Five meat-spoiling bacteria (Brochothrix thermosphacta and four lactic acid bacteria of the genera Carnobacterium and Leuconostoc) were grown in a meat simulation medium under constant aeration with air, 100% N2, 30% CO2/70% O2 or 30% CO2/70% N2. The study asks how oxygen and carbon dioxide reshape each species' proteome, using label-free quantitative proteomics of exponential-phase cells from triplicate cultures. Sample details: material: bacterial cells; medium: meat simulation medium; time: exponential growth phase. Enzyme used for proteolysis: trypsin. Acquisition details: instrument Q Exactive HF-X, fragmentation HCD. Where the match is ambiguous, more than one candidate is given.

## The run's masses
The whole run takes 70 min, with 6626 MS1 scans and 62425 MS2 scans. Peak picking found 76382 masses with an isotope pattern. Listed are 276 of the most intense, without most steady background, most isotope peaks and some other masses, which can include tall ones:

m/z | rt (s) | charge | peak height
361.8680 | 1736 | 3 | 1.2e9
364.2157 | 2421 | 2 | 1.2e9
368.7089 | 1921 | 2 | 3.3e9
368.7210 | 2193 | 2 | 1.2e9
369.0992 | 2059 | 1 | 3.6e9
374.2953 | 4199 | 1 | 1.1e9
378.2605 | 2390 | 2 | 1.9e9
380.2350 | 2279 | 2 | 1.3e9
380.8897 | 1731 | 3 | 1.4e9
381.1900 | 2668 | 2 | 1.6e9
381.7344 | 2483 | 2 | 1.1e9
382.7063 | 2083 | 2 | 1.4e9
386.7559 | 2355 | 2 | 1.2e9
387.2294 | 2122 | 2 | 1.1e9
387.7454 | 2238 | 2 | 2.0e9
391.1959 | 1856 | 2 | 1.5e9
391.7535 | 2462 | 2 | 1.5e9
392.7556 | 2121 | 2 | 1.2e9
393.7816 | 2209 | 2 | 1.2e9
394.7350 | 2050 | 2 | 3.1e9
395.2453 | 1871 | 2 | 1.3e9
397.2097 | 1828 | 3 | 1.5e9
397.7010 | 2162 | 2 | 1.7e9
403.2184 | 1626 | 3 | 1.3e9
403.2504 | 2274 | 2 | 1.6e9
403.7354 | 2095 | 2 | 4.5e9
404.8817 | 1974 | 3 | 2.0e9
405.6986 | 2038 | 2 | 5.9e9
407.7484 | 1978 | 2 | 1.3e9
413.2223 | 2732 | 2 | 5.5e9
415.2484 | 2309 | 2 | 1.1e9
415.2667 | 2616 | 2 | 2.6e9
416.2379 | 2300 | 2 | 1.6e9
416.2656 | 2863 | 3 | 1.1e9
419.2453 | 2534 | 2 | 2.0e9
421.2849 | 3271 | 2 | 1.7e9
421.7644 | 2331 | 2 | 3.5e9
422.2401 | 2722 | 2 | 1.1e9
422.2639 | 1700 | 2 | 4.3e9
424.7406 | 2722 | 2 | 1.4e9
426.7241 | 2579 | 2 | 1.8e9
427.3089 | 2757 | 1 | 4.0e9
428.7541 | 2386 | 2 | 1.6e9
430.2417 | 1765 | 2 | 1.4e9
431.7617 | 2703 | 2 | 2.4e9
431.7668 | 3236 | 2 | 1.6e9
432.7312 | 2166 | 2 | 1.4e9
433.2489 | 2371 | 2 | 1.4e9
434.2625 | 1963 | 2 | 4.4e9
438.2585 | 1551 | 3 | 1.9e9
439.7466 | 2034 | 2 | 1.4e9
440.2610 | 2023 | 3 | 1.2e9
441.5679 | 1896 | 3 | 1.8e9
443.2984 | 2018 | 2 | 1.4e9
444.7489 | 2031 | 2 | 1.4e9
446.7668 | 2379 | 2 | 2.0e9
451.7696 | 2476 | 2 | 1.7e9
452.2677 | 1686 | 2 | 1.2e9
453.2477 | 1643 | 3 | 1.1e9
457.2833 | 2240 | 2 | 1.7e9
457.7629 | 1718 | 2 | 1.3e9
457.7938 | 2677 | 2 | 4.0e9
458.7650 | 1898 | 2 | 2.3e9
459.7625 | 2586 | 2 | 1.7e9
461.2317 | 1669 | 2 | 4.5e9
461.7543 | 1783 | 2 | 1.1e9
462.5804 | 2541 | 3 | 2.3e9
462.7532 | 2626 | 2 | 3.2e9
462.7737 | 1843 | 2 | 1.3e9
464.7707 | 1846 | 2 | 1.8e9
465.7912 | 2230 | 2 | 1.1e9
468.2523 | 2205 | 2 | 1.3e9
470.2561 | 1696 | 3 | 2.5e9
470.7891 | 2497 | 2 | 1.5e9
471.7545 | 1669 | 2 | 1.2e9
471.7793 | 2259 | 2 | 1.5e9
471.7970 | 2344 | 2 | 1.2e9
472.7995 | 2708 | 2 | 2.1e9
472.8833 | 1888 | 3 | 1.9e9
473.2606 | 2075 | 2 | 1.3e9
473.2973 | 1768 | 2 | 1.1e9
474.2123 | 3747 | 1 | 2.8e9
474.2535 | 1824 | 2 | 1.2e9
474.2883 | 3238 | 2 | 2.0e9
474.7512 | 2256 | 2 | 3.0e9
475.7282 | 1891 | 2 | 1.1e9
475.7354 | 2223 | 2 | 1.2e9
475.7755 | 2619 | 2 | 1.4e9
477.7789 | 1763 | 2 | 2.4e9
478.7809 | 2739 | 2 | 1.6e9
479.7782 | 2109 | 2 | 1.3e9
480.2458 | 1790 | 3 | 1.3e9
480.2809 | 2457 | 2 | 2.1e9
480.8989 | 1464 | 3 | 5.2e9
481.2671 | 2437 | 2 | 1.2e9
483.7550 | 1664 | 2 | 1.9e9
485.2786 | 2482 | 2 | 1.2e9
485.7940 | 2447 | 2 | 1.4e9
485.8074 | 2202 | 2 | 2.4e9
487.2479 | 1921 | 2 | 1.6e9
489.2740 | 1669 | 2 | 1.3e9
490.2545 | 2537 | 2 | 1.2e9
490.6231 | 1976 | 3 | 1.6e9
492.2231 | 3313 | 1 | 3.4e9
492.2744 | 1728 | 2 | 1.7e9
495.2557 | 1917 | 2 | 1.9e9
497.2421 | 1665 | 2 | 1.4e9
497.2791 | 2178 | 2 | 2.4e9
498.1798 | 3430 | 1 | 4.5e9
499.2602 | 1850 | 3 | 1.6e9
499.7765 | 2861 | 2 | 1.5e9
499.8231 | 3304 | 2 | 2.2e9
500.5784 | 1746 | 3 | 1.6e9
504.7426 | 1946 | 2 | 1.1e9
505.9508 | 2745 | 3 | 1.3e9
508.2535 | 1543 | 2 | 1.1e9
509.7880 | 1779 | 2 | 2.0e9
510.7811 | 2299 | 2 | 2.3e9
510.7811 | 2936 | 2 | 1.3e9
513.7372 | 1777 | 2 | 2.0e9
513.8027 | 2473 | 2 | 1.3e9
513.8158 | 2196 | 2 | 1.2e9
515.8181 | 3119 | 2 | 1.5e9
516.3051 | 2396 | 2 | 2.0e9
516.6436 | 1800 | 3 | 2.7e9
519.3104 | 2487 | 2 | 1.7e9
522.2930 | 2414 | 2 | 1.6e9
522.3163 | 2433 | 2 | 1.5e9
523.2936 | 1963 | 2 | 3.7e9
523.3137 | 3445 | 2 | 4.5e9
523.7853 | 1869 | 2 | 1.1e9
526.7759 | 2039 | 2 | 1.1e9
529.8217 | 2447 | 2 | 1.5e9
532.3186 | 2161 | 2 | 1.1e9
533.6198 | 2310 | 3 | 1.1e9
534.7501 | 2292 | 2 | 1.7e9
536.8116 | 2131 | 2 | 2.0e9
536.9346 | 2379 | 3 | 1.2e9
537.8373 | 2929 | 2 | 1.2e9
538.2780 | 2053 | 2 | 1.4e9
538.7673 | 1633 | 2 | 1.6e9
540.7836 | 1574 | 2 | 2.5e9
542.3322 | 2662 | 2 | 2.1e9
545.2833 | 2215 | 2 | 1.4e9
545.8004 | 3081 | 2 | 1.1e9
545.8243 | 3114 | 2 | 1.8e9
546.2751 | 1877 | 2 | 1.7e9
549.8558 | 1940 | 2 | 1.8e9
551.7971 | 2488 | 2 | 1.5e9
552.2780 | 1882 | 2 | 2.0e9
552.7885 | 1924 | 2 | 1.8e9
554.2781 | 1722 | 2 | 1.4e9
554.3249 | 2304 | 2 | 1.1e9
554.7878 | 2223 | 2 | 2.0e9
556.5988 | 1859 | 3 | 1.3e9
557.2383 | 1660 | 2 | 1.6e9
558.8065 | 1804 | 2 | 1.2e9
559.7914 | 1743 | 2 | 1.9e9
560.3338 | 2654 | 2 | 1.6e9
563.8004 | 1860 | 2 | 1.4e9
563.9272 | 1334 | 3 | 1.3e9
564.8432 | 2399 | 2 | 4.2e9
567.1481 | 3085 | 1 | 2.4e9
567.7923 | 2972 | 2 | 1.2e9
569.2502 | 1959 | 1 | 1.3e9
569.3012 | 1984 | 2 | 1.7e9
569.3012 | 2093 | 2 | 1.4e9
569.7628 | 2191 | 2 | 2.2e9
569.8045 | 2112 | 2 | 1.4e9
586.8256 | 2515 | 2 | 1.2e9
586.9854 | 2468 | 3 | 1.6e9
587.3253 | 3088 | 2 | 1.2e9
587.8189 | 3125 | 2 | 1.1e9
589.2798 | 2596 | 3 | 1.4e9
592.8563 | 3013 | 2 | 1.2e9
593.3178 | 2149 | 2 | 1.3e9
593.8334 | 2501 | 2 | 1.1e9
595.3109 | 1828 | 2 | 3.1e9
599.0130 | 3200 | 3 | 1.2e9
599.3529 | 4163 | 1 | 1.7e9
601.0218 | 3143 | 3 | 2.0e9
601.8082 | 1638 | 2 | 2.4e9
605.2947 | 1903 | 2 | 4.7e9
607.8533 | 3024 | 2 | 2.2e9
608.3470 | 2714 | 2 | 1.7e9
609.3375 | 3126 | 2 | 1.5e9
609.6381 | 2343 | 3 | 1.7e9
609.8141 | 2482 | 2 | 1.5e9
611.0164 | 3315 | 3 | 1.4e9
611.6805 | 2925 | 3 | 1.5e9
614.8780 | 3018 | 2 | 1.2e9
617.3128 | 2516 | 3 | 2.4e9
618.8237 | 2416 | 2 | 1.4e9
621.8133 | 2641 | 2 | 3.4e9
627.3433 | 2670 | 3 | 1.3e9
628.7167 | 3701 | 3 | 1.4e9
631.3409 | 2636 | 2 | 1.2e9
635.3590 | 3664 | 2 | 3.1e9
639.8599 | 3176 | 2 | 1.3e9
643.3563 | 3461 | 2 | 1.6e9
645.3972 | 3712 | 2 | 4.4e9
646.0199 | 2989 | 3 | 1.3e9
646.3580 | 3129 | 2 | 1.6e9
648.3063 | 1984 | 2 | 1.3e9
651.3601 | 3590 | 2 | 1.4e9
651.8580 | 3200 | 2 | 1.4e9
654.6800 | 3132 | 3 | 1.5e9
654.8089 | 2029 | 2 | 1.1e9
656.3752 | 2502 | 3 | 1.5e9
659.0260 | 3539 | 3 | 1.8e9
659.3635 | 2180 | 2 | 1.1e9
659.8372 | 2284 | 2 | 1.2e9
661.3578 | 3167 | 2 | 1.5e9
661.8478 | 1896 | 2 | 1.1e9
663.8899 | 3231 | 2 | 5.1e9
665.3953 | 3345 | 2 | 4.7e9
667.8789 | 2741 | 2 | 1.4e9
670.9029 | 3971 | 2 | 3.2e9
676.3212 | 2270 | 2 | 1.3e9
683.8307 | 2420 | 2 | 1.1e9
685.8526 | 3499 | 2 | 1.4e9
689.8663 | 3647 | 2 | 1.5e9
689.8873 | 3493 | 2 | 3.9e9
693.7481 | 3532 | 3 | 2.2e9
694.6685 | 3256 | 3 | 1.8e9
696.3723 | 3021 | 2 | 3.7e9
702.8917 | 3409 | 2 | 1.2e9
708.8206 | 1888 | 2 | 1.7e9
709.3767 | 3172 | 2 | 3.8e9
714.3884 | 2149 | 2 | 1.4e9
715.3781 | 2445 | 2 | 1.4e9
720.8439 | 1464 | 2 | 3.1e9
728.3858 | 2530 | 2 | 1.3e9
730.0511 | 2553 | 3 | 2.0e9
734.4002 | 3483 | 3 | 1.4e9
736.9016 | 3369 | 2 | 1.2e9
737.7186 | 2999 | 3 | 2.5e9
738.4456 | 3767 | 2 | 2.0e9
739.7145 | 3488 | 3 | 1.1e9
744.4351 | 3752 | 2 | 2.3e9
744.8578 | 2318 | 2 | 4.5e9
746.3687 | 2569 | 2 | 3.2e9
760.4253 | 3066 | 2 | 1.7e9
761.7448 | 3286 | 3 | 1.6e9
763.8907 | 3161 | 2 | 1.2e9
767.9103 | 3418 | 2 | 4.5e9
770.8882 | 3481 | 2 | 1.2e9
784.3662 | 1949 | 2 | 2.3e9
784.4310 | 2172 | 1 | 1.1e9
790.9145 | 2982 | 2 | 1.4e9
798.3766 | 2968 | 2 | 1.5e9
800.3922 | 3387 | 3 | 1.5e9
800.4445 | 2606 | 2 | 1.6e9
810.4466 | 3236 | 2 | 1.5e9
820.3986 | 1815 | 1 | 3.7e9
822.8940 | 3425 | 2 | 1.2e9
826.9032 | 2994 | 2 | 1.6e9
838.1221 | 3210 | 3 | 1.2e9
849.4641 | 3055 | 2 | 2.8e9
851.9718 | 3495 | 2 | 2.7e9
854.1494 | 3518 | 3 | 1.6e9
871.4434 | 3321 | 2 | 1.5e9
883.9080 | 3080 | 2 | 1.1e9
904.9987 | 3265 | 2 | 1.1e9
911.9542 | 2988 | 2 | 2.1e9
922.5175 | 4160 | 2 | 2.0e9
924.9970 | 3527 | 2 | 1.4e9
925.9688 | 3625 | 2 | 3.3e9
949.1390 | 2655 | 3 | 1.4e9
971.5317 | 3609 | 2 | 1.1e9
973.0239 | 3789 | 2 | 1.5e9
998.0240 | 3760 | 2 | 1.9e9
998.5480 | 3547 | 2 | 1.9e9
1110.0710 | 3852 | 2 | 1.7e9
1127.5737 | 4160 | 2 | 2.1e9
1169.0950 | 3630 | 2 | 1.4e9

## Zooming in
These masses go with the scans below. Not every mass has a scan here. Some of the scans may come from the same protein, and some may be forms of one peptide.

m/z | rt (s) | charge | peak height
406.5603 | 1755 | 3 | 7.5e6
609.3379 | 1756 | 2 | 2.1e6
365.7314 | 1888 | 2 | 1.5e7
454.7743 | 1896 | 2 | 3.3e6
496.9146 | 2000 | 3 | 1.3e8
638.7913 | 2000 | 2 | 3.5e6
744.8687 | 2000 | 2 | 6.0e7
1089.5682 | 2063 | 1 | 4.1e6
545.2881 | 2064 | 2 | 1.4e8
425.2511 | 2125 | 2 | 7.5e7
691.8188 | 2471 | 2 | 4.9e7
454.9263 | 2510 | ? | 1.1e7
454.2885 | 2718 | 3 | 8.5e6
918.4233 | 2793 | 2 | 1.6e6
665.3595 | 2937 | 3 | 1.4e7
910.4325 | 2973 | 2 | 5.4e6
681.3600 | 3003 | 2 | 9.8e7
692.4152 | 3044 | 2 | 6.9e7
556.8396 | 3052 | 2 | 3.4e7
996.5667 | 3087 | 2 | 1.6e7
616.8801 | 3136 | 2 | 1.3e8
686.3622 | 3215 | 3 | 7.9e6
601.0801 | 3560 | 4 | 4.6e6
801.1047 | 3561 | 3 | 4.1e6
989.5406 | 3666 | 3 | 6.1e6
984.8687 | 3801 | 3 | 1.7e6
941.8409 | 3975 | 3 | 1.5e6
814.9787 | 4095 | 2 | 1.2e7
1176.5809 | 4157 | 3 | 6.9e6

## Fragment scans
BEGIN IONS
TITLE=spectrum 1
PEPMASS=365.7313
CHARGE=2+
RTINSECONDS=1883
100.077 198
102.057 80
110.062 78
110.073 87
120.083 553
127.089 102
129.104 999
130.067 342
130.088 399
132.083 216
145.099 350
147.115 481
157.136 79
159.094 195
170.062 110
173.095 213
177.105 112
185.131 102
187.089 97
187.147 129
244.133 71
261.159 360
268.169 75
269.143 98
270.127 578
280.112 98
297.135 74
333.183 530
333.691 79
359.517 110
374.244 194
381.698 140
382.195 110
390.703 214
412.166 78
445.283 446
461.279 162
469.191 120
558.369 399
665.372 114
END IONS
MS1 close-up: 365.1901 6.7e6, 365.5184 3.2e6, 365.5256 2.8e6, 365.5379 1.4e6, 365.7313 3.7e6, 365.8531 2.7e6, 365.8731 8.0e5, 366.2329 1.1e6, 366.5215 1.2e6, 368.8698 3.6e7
Putative IDs:
- ATLAINK [high, 99%]
Assigned peaks: 129.104: y1-H2O, 130.088: y1-NH3, 145.099: a2, 147.115: y1, 173.095: b2, 244.133: y2-NH3, 261.159: y2, 268.169: b3-H2O, 374.244: y3, 445.283: y4, 558.369: y5

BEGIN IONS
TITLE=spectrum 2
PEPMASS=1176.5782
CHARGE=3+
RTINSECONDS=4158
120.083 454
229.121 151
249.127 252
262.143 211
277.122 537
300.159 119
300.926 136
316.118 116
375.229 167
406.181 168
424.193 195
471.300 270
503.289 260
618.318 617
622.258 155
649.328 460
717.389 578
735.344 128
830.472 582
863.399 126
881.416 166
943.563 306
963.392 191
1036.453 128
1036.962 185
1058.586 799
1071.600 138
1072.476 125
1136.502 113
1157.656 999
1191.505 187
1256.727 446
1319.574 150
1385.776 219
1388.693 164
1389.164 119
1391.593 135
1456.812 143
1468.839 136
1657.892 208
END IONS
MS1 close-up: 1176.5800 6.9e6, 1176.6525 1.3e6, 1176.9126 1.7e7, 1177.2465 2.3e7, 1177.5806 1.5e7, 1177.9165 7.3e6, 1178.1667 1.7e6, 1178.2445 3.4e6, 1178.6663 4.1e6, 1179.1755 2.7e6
Putative IDs:
- EFFESLGAPTHFSDYDLDAEVVDILVDQLDK [high, 99%]
Assigned peaks: 120.083: imm(F), 229.121: internal DL, 249.127: a2, 262.143: y2, 277.122: b2, 300.159: internal LDA, 316.118: internal DAE, 375.229: y3, 406.181: b3-H2O, 424.193: b3, 503.289: y4, 618.318: y5, 622.258: b5-H2O, 717.389: y6, 735.344: b6-H2O, 830.472: y7, 863.399: b8-H2O, 881.416: b8, 943.563: y8, 1058.586: y9, 1136.502: b20++, 1157.656: y10, 1256.727: y11, 1385.776: y12, 1456.812: y13

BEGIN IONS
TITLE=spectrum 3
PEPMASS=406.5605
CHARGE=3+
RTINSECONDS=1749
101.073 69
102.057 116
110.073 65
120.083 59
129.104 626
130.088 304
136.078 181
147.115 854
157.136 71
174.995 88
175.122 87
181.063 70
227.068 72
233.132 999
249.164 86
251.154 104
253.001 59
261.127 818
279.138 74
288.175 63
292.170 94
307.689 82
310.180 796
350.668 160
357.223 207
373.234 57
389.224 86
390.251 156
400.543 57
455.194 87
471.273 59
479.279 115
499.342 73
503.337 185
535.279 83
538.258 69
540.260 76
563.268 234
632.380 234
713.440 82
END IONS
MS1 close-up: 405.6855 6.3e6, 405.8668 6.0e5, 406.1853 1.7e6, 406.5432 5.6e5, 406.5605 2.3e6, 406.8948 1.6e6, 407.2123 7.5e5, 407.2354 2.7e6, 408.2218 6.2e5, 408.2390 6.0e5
Putative IDs:
- QDQTLEISRK [high, 99%]
Assigned peaks: 101.073: a1, 102.057: imm(E), 129.104: y1-H2O, 130.088: y1-NH3, 147.115: y1, 227.068: b2-NH3, 307.689: y5-H2O++, 373.234: y6++, 390.251: y3, 455.194: b4-H2O, 479.279: y8-NH3++, 503.337: y4, 632.380: y5

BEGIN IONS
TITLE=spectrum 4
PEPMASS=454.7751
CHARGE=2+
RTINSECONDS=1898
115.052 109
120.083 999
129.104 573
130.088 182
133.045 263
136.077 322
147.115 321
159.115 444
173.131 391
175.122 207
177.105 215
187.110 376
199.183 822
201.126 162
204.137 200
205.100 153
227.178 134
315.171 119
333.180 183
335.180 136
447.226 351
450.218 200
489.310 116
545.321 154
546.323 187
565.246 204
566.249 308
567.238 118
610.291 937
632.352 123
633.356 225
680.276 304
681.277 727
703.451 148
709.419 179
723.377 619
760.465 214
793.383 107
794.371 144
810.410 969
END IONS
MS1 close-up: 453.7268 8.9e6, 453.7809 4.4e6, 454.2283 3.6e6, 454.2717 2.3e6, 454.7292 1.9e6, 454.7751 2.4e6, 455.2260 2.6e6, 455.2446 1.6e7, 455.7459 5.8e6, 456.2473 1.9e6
Putative IDs:
- FGTLDKVK isolated at M+1 [medium, 65%]
- other [very low, 35%]
Assigned peaks: 120.083: imm(F), 130.088: y1-NH3, 147.115: y1, 177.105: a2, 205.100: b2, 489.310: y4, 760.465: y7

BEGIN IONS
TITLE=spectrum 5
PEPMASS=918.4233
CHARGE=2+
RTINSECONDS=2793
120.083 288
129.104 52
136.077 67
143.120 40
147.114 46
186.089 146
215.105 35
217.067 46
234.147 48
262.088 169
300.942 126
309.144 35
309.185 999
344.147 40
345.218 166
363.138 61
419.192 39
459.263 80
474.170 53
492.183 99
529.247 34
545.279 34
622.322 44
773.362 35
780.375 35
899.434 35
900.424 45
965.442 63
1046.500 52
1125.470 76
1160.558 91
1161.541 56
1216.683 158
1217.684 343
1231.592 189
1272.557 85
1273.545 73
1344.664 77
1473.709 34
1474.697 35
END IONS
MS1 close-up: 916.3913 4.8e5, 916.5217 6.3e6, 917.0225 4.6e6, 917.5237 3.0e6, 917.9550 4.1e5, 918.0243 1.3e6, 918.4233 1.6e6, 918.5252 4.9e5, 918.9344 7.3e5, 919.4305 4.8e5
Putative IDs:
- M[Oxidation]NTEIANFNYYNPTK [fairly high, 90%]
Assigned peaks: 120.083: imm(F), 129.104: y1-H2O, 136.077: imm(Y), 147.114: y1, 262.088: b2, 345.218: y3, 363.138: b3, 459.263: y4, 474.170: b4-H2O, 492.183: b4, 622.322: y5, 899.434: y7, 1046.500: y8, 1160.558: y9, 1231.592: y10, 1344.664: y11, 1473.709: y12

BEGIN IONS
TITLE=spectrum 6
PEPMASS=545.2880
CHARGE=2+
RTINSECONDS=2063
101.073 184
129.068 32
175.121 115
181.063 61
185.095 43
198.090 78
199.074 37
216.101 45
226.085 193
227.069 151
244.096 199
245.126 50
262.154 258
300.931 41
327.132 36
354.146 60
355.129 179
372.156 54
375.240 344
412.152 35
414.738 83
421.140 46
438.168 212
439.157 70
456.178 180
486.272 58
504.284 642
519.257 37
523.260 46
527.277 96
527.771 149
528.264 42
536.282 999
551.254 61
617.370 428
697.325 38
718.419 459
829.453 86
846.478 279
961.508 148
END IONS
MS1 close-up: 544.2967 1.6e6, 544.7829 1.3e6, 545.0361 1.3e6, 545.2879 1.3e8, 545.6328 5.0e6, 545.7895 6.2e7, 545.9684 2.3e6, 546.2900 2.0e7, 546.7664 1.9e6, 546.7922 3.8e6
Compared with scan 3, the neutral mass is about 128.10 Da lighter. Moved by the same mass: that scan's y3 to 262.154 (y2 here), y4 to 375.240 (y3 here), y5 to 504.284 (y4 here).
Putative IDs:
- QDQTLEISR [high, 99%]
Assigned peaks: 101.073: a1, 175.121: y1, 216.101: a2, 226.085: b2-H2O, 227.069: b2-NH3, 244.096: b2, 245.126: y2-NH3, 262.154: y2, 354.146: b3-H2O, 355.129: b3-NH3, 372.156: b3, 375.240: y3, 414.738: y7-H2O++, 456.178: b4-NH3, 486.272: y4-H2O, 504.284: y4, 536.282: precursor-H2O++, 617.370: y5, 697.325: b6-H2O, 718.419: y6, 829.453: y7-NH3, 846.478: y7, 961.508: y8

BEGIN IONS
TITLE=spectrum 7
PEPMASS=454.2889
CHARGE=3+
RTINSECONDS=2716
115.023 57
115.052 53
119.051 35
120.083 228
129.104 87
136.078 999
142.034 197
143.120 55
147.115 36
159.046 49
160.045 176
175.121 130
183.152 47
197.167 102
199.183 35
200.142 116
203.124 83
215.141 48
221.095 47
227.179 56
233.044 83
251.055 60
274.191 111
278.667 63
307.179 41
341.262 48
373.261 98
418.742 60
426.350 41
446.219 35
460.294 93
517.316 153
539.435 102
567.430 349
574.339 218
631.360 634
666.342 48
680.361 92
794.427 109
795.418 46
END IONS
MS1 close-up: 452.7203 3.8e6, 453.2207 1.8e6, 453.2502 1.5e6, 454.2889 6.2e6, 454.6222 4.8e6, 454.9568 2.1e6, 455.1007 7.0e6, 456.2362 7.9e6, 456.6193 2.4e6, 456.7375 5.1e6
Putative IDs:
- KVLLLYGGGSVVR [fairly high, 95%]
Assigned peaks: 115.052: internal GG, 136.078: imm(Y), 175.121: y1, 199.183: internal LL-CO, 221.095: internal YG, 227.179: internal LL, 274.191: y2, 278.667: y6-H2O++, 307.179: y7-H2O++, 341.262: b3, 373.261: y3, 460.294: y4, 517.316: y5, 539.435: a5, 567.430: b5, 574.339: y6, 631.360: y7, 794.427: y8

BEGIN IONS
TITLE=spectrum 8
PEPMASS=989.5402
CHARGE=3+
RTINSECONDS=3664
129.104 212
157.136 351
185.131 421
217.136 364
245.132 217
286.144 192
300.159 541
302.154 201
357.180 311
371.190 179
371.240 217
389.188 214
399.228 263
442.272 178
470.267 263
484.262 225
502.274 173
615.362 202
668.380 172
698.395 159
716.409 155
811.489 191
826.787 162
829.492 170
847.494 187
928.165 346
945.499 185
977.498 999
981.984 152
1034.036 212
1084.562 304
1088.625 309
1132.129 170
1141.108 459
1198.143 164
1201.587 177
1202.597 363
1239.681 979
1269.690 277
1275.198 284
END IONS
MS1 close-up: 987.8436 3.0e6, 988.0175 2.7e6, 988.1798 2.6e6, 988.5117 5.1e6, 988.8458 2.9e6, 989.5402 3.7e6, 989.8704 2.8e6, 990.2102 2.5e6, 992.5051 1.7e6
Putative IDs:
- ALPFGSILTLPATGSEM[Oxidation]NSGGVVTFVEKK [low, 60%]
- other [low, 40%]
Assigned peaks: 129.104: y1-H2O, 157.136: a2, 185.131: b2, 302.154: internal PFG, 389.188: internal PFGS, 502.274: internal PFGSI, 615.362: internal PFGSIL, 668.380: b7-H2O, 928.165: y27+++, 945.499: y19-CH4SO++, 977.498: y19++, 1034.036: y20++, 1084.562: y21++, 1141.108: y22++, 1269.690: y25++

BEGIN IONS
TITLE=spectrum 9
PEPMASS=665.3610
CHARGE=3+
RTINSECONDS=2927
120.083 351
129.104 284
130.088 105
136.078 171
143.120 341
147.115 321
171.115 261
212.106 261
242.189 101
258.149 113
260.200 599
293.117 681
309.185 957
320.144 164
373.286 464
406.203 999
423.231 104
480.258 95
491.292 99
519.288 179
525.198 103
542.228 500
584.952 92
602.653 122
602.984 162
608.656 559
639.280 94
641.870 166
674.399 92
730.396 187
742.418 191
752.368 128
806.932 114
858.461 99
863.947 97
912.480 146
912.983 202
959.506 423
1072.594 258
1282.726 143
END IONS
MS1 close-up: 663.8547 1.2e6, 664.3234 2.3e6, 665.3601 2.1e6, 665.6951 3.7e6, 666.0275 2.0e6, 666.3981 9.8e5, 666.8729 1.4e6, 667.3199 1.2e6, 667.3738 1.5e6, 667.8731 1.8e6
Putative IDs:
- VAPNSENPLLTQGHLFEK [high, 99%]
Assigned peaks: 120.083: imm(F), 129.104: y1-H2O, 130.088: y1-NH3, 143.120: a2, 147.115: y1, 171.115: b2, 212.106: internal PN, 258.149: y2-H2O, 406.203: y3-NH3, 423.231: y3, 480.258: y8++, 519.288: y4-NH3, 542.228: internal PNSEN, 608.656: y16+++, 639.280: internal PNSENP, 641.870: y11++, 730.396: y6, 806.932: y14++, 858.461: y7, 863.947: y15++, 912.480: y16++, 912.983: y16++ isotope, 959.506: y8, 1072.594: y9, 1282.726: y11

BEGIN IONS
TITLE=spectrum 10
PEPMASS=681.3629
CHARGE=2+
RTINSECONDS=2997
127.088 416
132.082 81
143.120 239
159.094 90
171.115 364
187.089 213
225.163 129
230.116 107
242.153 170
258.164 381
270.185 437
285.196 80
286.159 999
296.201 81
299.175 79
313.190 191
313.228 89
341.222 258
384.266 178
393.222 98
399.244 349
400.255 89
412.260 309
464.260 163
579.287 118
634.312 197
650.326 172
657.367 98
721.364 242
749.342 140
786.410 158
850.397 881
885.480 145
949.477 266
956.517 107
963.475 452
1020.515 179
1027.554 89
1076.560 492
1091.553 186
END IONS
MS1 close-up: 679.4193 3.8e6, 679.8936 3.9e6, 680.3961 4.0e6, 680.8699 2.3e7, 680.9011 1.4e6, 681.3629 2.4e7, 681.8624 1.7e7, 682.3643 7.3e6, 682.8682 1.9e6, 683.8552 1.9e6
Putative IDs:
- VWLITDGTAEEK [fairly high, 90%]
Assigned peaks: 159.094: imm(W), 230.116: internal GTA, 258.164: a2, 286.159: b2, 399.244: b3, 634.312: y6, 749.342: y7, 850.397: y8, 963.475: y9, 1076.560: y10
Apparently also in the isolation window: GLVAAVEAADAM[Oxidation]VK (2+, m/z 680.87): 171.115: b2, 270.185: b3, 341.222: b4, 393.222: y3, 412.260: b5, 464.260: y4, 579.287: y5, 650.326: y6, 721.364: y7, 949.477: y9, 1020.515: y10, 1091.553: y11

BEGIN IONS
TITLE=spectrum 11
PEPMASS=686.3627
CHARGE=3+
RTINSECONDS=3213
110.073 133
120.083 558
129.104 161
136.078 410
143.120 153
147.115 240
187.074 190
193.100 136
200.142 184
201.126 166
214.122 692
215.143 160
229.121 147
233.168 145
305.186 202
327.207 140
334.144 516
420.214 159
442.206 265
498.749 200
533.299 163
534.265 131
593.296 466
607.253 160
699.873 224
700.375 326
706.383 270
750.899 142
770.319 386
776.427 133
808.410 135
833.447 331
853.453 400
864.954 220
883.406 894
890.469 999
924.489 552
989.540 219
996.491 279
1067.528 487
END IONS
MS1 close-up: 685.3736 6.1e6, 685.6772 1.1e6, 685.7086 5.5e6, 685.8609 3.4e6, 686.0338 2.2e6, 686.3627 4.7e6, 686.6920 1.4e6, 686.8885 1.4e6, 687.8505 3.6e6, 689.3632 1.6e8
Putative IDs:
- RDGYDYLLAVGGGSVIDGTK isolated at M+1 [high, 99%]
Assigned peaks: 129.104: y1-H2O, 136.078: imm(Y), 147.115: y1, 201.126: internal ID-CO, 214.122: internal VGG, 229.121: internal ID, 305.186: y3, 420.214: y4, 442.206: b7++, 498.749: b8++, 533.299: y5, 534.265: b9++, 607.253: b5, 770.319: b6, 776.427: y8, 833.447: y9, 883.406: b7, 890.469: y10, 989.540: y11, 996.491: b8, 1067.528: b9

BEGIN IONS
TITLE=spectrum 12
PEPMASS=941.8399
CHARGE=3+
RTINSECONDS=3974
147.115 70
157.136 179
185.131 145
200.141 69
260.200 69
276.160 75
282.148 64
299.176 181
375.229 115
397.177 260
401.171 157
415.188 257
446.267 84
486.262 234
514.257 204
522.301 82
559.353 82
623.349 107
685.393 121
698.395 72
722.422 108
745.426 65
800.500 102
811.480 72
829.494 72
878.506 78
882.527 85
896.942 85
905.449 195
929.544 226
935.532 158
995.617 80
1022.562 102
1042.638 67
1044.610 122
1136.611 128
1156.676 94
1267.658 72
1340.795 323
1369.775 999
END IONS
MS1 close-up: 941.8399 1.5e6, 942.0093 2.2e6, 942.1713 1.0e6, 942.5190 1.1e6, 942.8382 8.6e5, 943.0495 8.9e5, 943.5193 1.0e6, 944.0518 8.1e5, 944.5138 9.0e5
Putative IDs:
- ALPFGSILTLPATGSEMNSGGVVTFVEK isolated at M+1 [high, 99%]
Assigned peaks: 147.115: y1, 157.136: a2, 185.131: b2, 276.160: y2, 375.229: y3, 522.301: y4, 623.349: y5, 722.422: y6, 878.506: y8, 882.527: b9-H2O, 896.942: y18-NH3++, 905.449: y18++, 935.532: y9, 995.617: b10-H2O, 1022.562: y10, 1136.611: y11, 1267.658: y12

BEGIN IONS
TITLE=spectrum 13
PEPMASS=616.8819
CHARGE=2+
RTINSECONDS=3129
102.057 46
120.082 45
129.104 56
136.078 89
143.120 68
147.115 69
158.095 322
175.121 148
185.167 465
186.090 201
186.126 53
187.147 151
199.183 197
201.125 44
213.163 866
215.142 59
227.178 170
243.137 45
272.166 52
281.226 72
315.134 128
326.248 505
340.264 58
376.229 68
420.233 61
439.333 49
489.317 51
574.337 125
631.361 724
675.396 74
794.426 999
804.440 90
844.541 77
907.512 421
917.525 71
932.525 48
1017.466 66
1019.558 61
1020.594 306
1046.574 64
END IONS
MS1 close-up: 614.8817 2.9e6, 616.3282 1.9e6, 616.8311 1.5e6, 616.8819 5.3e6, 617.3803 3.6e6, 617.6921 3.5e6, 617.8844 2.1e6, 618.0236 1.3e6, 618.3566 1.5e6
Against scan 7, this peptide measures about 128.10 Da lighter. Shared peaks include scan 7's y1, y6, y7 and y8. Shifted by that mass: that scan's b3 to 213.163 (b2 here), b5 to 439.333 (b4 here).
Putative IDs:
- VLLLYGGGSVVR [fairly high, 95%]
Assigned peaks: 136.078: imm(Y), 158.095: y1-NH3, 175.121: y1, 185.167: a2, 199.183: internal LL-CO, 213.163: b2, 227.178: internal LL, 326.248: b3, 340.264: internal LLL, 439.333: b4, 574.337: y6, 631.361: y7, 794.426: y8, 907.512: y9, 1020.594: y10

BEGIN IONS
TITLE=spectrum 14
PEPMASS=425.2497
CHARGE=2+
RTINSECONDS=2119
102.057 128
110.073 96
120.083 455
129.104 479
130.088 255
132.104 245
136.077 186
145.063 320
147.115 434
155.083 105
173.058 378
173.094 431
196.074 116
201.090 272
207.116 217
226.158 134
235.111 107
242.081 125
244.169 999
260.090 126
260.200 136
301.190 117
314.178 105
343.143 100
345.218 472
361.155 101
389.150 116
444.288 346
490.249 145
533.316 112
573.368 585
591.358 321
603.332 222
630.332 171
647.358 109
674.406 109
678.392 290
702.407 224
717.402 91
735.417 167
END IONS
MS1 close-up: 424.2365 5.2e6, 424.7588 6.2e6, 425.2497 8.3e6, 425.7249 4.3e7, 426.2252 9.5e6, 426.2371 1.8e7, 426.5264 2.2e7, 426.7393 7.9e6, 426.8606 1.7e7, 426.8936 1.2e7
Putative IDs:
- KIYQNAL [fairly high, 90%]
Assigned peaks: 132.104: y1, 136.077: imm(Y), 533.316: b4, 630.332: b5-NH3, 647.358: b5

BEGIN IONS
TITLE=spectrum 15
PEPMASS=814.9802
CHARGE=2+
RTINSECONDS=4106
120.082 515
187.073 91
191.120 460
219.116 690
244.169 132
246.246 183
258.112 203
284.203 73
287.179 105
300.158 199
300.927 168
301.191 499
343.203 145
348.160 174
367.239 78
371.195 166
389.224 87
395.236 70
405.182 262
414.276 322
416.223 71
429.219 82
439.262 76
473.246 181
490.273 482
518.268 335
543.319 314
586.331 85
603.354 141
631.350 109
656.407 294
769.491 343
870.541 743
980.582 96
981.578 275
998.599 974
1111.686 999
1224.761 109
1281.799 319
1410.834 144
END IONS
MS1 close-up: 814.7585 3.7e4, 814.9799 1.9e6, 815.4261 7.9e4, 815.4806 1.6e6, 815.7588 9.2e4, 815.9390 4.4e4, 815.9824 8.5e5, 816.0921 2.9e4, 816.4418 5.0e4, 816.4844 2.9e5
Putative IDs:
- FAEGLLQTLIEIGPK [high, 99%]
Assigned peaks: 120.082: imm(F), 187.073: internal EG, 191.120: a2, 219.116: b2, 244.169: y2, 258.112: internal AEG, 284.203: internal GLL, 300.158: internal EGL, 301.191: y3, 343.203: internal LQT, 348.160: b3, 371.195: internal AEGL, 405.182: b4, 414.276: y4, 490.273: a5, 518.268: b5, 543.319: y5, 603.354: a6, 631.350: b6, 656.407: y6, 769.491: y7, 870.541: y8, 980.582: y9-H2O, 981.578: y9-NH3, 998.599: y9, 1111.686: y10, 1224.761: y11, 1281.799: y12, 1410.834: y13

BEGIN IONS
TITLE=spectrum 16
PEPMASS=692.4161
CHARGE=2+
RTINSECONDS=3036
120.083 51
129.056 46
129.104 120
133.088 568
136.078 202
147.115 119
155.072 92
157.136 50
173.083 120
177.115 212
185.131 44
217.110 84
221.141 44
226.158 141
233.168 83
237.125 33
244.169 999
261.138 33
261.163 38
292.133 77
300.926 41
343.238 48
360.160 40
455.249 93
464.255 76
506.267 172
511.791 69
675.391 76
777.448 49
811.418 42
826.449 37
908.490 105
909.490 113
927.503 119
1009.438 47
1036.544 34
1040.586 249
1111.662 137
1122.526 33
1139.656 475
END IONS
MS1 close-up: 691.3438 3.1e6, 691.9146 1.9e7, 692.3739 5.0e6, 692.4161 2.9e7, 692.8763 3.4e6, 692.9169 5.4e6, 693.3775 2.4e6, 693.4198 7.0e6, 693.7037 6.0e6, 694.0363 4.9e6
Putative IDs:
- NRIEELATLVPK isolated at M+1 [fairly high, 85%]
- other [very low, 15%]
Assigned peaks: 129.104: y1-H2O, 147.115: y1, 157.136: internal LA-CO, 185.131: internal LA, 226.158: y2-H2O, 244.169: y2, 343.238: y3, 455.249: b8-H2O++, 464.255: b8++, 511.791: b9-H2O++, 826.449: b7, 909.490: b8-H2O, 927.503: b8, 1040.586: b9, 1111.662: a10, 1139.656: b10

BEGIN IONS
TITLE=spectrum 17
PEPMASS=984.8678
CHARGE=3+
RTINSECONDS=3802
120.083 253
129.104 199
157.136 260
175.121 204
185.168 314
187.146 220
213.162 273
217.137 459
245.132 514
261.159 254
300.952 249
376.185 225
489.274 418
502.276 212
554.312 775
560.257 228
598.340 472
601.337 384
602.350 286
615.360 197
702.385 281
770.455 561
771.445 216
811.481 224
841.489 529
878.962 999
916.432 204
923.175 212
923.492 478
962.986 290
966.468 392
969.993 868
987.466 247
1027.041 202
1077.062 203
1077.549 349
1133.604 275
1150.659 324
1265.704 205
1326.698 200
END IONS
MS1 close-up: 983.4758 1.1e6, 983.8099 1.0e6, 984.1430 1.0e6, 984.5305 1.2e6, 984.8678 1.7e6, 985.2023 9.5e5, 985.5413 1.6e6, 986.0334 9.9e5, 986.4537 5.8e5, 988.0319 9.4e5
Putative IDs:
- ALPFGSILTLPATGSEMN[Deamidated]SGGVVTFVEKK isolated at M+1 [low, 50%]
- other [low, 50%]
Assigned peaks: 120.083: imm(F), 157.136: a2, 969.993: y19++, 1077.062: y21++, 1133.604: y22++, 1150.659: y11, 1326.698: y26-H2O++

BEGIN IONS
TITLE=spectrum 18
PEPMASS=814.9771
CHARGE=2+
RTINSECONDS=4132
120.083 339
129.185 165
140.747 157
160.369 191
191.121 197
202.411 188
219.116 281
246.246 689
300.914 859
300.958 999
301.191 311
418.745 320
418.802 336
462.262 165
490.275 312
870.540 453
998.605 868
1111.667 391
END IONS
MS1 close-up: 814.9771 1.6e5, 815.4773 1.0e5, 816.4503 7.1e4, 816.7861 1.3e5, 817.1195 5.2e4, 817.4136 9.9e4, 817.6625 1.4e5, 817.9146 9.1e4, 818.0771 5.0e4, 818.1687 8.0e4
The same precursor as scan 15 and at about the same time. Shared peaks include that scan's b2, y3, y8, y9 and y10.
Putative IDs:
- FAEGLLQTLIEIGPK [fairly high, 90%]
Assigned peaks: 120.083: imm(F), 191.121: a2, 219.116: b2, 301.191: y3, 870.540: y8, 998.605: y9, 1111.667: y10

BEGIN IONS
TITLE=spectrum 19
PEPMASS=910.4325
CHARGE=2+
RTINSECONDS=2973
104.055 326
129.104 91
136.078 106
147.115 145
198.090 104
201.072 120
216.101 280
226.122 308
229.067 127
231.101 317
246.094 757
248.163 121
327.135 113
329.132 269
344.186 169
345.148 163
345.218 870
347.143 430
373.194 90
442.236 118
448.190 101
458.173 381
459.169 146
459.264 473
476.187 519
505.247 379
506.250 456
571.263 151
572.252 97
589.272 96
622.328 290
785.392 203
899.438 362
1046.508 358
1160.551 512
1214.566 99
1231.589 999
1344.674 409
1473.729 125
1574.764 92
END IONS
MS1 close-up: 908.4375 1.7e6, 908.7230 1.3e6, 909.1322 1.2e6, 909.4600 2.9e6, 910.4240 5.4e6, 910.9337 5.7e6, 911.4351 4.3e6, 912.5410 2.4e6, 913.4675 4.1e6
Against scan 5, the neutral mass is about 15.98 Da lighter. The peaks in common include scan 5's y4, y5, y7, y8, y9, y10, y11 and y12.
Putative IDs:
- MNTEIANFNYYNPTK [high, 99%]
Assigned peaks: 104.055: imm(M), 129.104: y1-H2O, 136.078: imm(Y), 147.115: y1, 198.090: internal NT-H2O, 216.101: internal NT, 229.067: b2-NH3, 231.101: internal TE, 246.094: b2, 248.163: y2, 329.132: b3-H2O, 344.186: internal TEI, 345.218: y3, 347.143: b3, 442.236: y4-NH3, 448.190: a4, 458.173: b4-H2O, 459.264: y4, 476.187: b4, 571.263: b5-H2O, 589.272: b5, 622.328: y5, 785.392: y6, 899.438: y7, 1046.508: y8, 1160.551: y9, 1214.566: y10-NH3, 1231.589: y10, 1344.674: y11, 1473.729: y12, 1574.764: y13

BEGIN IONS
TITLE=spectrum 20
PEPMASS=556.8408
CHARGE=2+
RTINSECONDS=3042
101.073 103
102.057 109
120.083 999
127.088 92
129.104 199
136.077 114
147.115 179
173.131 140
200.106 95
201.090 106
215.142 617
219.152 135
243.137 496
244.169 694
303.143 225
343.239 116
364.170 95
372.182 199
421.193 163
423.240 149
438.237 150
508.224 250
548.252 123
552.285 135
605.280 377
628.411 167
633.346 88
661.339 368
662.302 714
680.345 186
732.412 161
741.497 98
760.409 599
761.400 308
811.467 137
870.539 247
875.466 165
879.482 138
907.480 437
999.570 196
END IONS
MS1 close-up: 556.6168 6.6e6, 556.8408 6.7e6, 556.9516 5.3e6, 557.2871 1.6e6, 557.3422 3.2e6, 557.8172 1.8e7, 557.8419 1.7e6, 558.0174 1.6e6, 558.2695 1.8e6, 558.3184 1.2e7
Putative IDs:
- IEELATLVPK [high, 99%]
Assigned peaks: 102.057: imm(E), 129.104: y1-H2O, 147.115: y1, 215.142: a2, 243.137: b2, 244.169: y2, 343.239: y3, 372.182: b3, 628.411: y6, 741.497: y7, 870.539: y8
Apparently also in the isolation window: DREFIVFVGPSGC[Carbamidomethyl]GK (3+, m/z 556.62): 364.170: y3, 421.193: y4, 508.224: y5, 548.252: b4, 605.280: y6, 661.339: b5, 662.302: y7, 760.409: b6, 907.480: b7

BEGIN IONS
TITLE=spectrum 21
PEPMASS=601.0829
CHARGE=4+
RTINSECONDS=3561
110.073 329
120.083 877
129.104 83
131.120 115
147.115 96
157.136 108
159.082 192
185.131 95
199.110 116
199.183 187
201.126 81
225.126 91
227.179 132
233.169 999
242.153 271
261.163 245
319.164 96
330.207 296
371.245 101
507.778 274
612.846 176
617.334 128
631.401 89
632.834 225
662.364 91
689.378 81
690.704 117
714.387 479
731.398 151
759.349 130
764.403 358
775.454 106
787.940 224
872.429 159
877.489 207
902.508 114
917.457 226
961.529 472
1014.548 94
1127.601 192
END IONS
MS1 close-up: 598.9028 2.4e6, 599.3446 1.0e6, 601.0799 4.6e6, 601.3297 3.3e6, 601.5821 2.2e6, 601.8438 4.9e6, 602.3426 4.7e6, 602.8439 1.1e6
Putative IDs:
- FIAAGALFDRDPIHIFGAGIGDK [fairly high, 90%]
Assigned peaks: 110.073: imm(H), 120.083: imm(F), 129.104: y1-H2O, 147.115: y1, 157.136: internal IA-CO, 185.131: internal IA, 233.169: a2, 242.153: internal GAL, 261.163: b2, 319.164: y3, 507.778: y10++, 612.846: y12++, 617.334: y7, 690.704: y20+++, 714.387: y21+++, 764.403: y8, 877.489: y9, 1014.548: y10

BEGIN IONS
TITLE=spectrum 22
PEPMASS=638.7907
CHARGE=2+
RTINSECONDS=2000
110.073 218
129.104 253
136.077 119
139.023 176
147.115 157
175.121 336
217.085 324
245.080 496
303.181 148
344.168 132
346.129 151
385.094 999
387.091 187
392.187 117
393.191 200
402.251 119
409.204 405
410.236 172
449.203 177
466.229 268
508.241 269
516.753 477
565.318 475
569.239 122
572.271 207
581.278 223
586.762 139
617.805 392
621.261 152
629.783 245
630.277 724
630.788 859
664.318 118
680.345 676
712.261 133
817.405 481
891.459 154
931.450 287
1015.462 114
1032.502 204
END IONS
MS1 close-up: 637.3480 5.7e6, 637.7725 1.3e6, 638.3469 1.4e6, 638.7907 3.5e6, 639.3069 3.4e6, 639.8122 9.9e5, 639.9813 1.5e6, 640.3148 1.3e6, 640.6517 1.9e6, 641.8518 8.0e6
Putative IDs:
- DETNHDYNLR [high, 99%]
Assigned peaks: 110.073: imm(H), 136.077: imm(Y), 175.121: y1, 217.085: a2, 245.080: b2, 346.129: b3, 402.251: y3, 409.204: y6++, 466.229: y7++, 508.241: y8-NH3++, 516.753: y8++, 565.318: y4, 572.271: y9-H2O++, 581.278: y9++, 629.783: precursor-H2O++, 630.277: precursor-NH3++, 680.345: y5, 712.261: b6, 817.405: y6, 931.450: y7, 1032.502: y8

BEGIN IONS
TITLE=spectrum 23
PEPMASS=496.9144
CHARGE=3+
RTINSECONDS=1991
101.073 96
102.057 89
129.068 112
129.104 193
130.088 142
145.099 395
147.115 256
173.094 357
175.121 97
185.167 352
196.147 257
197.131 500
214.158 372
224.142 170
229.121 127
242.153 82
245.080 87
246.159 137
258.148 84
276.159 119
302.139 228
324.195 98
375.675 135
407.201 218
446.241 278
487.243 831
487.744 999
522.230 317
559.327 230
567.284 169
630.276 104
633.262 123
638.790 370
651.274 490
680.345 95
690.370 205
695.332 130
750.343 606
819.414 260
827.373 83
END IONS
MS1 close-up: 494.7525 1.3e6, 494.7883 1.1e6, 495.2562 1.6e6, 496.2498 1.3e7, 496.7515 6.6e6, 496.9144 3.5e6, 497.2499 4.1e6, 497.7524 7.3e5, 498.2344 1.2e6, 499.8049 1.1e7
Putative IDs:
- VIDETNHDYNLR [fairly high, 90%]
Assigned peaks: 175.121: y1, 185.167: a2, 630.276: y10-NH3++, 638.790: y10++, 680.345: y5, 695.332: y11++

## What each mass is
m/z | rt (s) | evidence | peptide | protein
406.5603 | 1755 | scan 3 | QDQTLEISRK | Iron-containing alcohol dehydrogenase (A0AAW9K951)
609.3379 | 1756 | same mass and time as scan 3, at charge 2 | QDQTLEISRK | Iron-containing alcohol dehydrogenase (A0AAW9K951)
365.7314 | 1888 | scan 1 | ATLAINK | Iron-containing alcohol dehydrogenase (A0AAW9K951)
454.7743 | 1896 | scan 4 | FGTLDKVK isolated at M+1 (uncertain) | Iron-containing alcohol dehydrogenase (A0AAW9K951), if the peptide is right
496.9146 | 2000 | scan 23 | VIDETNHDYNLR | Iron-containing alcohol dehydrogenase (A0AAW9K951)
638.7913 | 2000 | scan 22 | DETNHDYNLR | Iron-containing alcohol dehydrogenase (A0AAW9K951)
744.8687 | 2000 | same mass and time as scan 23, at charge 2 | VIDETNHDYNLR | Iron-containing alcohol dehydrogenase (A0AAW9K951)
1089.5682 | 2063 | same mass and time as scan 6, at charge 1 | QDQTLEISR | Iron-containing alcohol dehydrogenase (A0AAW9K951)
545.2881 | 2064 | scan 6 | QDQTLEISR | Iron-containing alcohol dehydrogenase (A0AAW9K951)
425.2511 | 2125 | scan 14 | KIYQNAL | Iron-containing alcohol dehydrogenase (A0AAW9K951)
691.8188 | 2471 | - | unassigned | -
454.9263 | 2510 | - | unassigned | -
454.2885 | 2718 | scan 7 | KVLLLYGGGSVVR | Iron-containing alcohol dehydrogenase (A0AAW9K951)
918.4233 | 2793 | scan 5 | M[Oxidation]NTEIANFNYYNPTK | Iron-containing alcohol dehydrogenase (A0AAW9K951)
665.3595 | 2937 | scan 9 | VAPNSENPLLTQGHLFEK | asparaginase (A0AAW9JQD2)
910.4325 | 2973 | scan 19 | MNTEIANFNYYNPTK | Iron-containing alcohol dehydrogenase (A0AAW9K951)
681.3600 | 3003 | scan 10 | VWLITDGTAEEK | Iron-containing alcohol dehydrogenase (A0AAW9K951)
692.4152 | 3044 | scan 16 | NRIEELATLVPK isolated at M+1 | Iron-containing alcohol dehydrogenase (A0AAW9K951)
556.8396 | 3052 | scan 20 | IEELATLVPK | Iron-containing alcohol dehydrogenase (A0AAW9K951)
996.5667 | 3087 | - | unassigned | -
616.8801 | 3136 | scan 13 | VLLLYGGGSVVR | Iron-containing alcohol dehydrogenase (A0AAW9K951)
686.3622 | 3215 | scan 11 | RDGYDYLLAVGGGSVIDGTK isolated at M+1 | Iron-containing alcohol dehydrogenase (A0AAW9K951)
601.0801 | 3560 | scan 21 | FIAAGALFDRDPIHIFGAGIGDK | Iron-containing alcohol dehydrogenase (A0AAW9K951)
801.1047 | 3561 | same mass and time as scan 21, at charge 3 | FIAAGALFDRDPIHIFGAGIGDK | Iron-containing alcohol dehydrogenase (A0AAW9K951)
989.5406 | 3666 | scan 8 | ALPFGSILTLPATGSEM[Oxidation]NSGGVVTFVEKK (uncertain) | Iron-containing alcohol dehydrogenase (A0AAW9K951), if the peptide is right
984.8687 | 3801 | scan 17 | ALPFGSILTLPATGSEMN[Deamidated]SGGVVTFVEKK isolated at M+1 (only a guess) | Iron-containing alcohol dehydrogenase (A0AAW9K951), if the peptide is right
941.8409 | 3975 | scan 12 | ALPFGSILTLPATGSEMNSGGVVTFVEK isolated at M+1 | Iron-containing alcohol dehydrogenase (A0AAW9K951)
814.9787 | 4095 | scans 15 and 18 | FAEGLLQTLIEIGPK | Iron-containing alcohol dehydrogenase (A0AAW9K951)
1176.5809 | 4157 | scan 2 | EFFESLGAPTHFSDYDLDAEVVDILVDQLDK | Iron-containing alcohol dehydrogenase (A0AAW9K951)

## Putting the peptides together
- Scans 1, 2, 3, 5, 6, 7, 10, 11, 12, 13, 14, 15, 16, 18, 19, 20, 21, 22 and 23: 17 peptides of Iron-containing alcohol dehydrogenase (RAK27_15485, A0AAW9K951). These scans cover residues 1-15, 21-32, 35-47, 87-129, 135-162, 221-247, 317-335, 338-368 and 378-393 of its 393 residues. Scans 4, 8 and 17 may belong here too.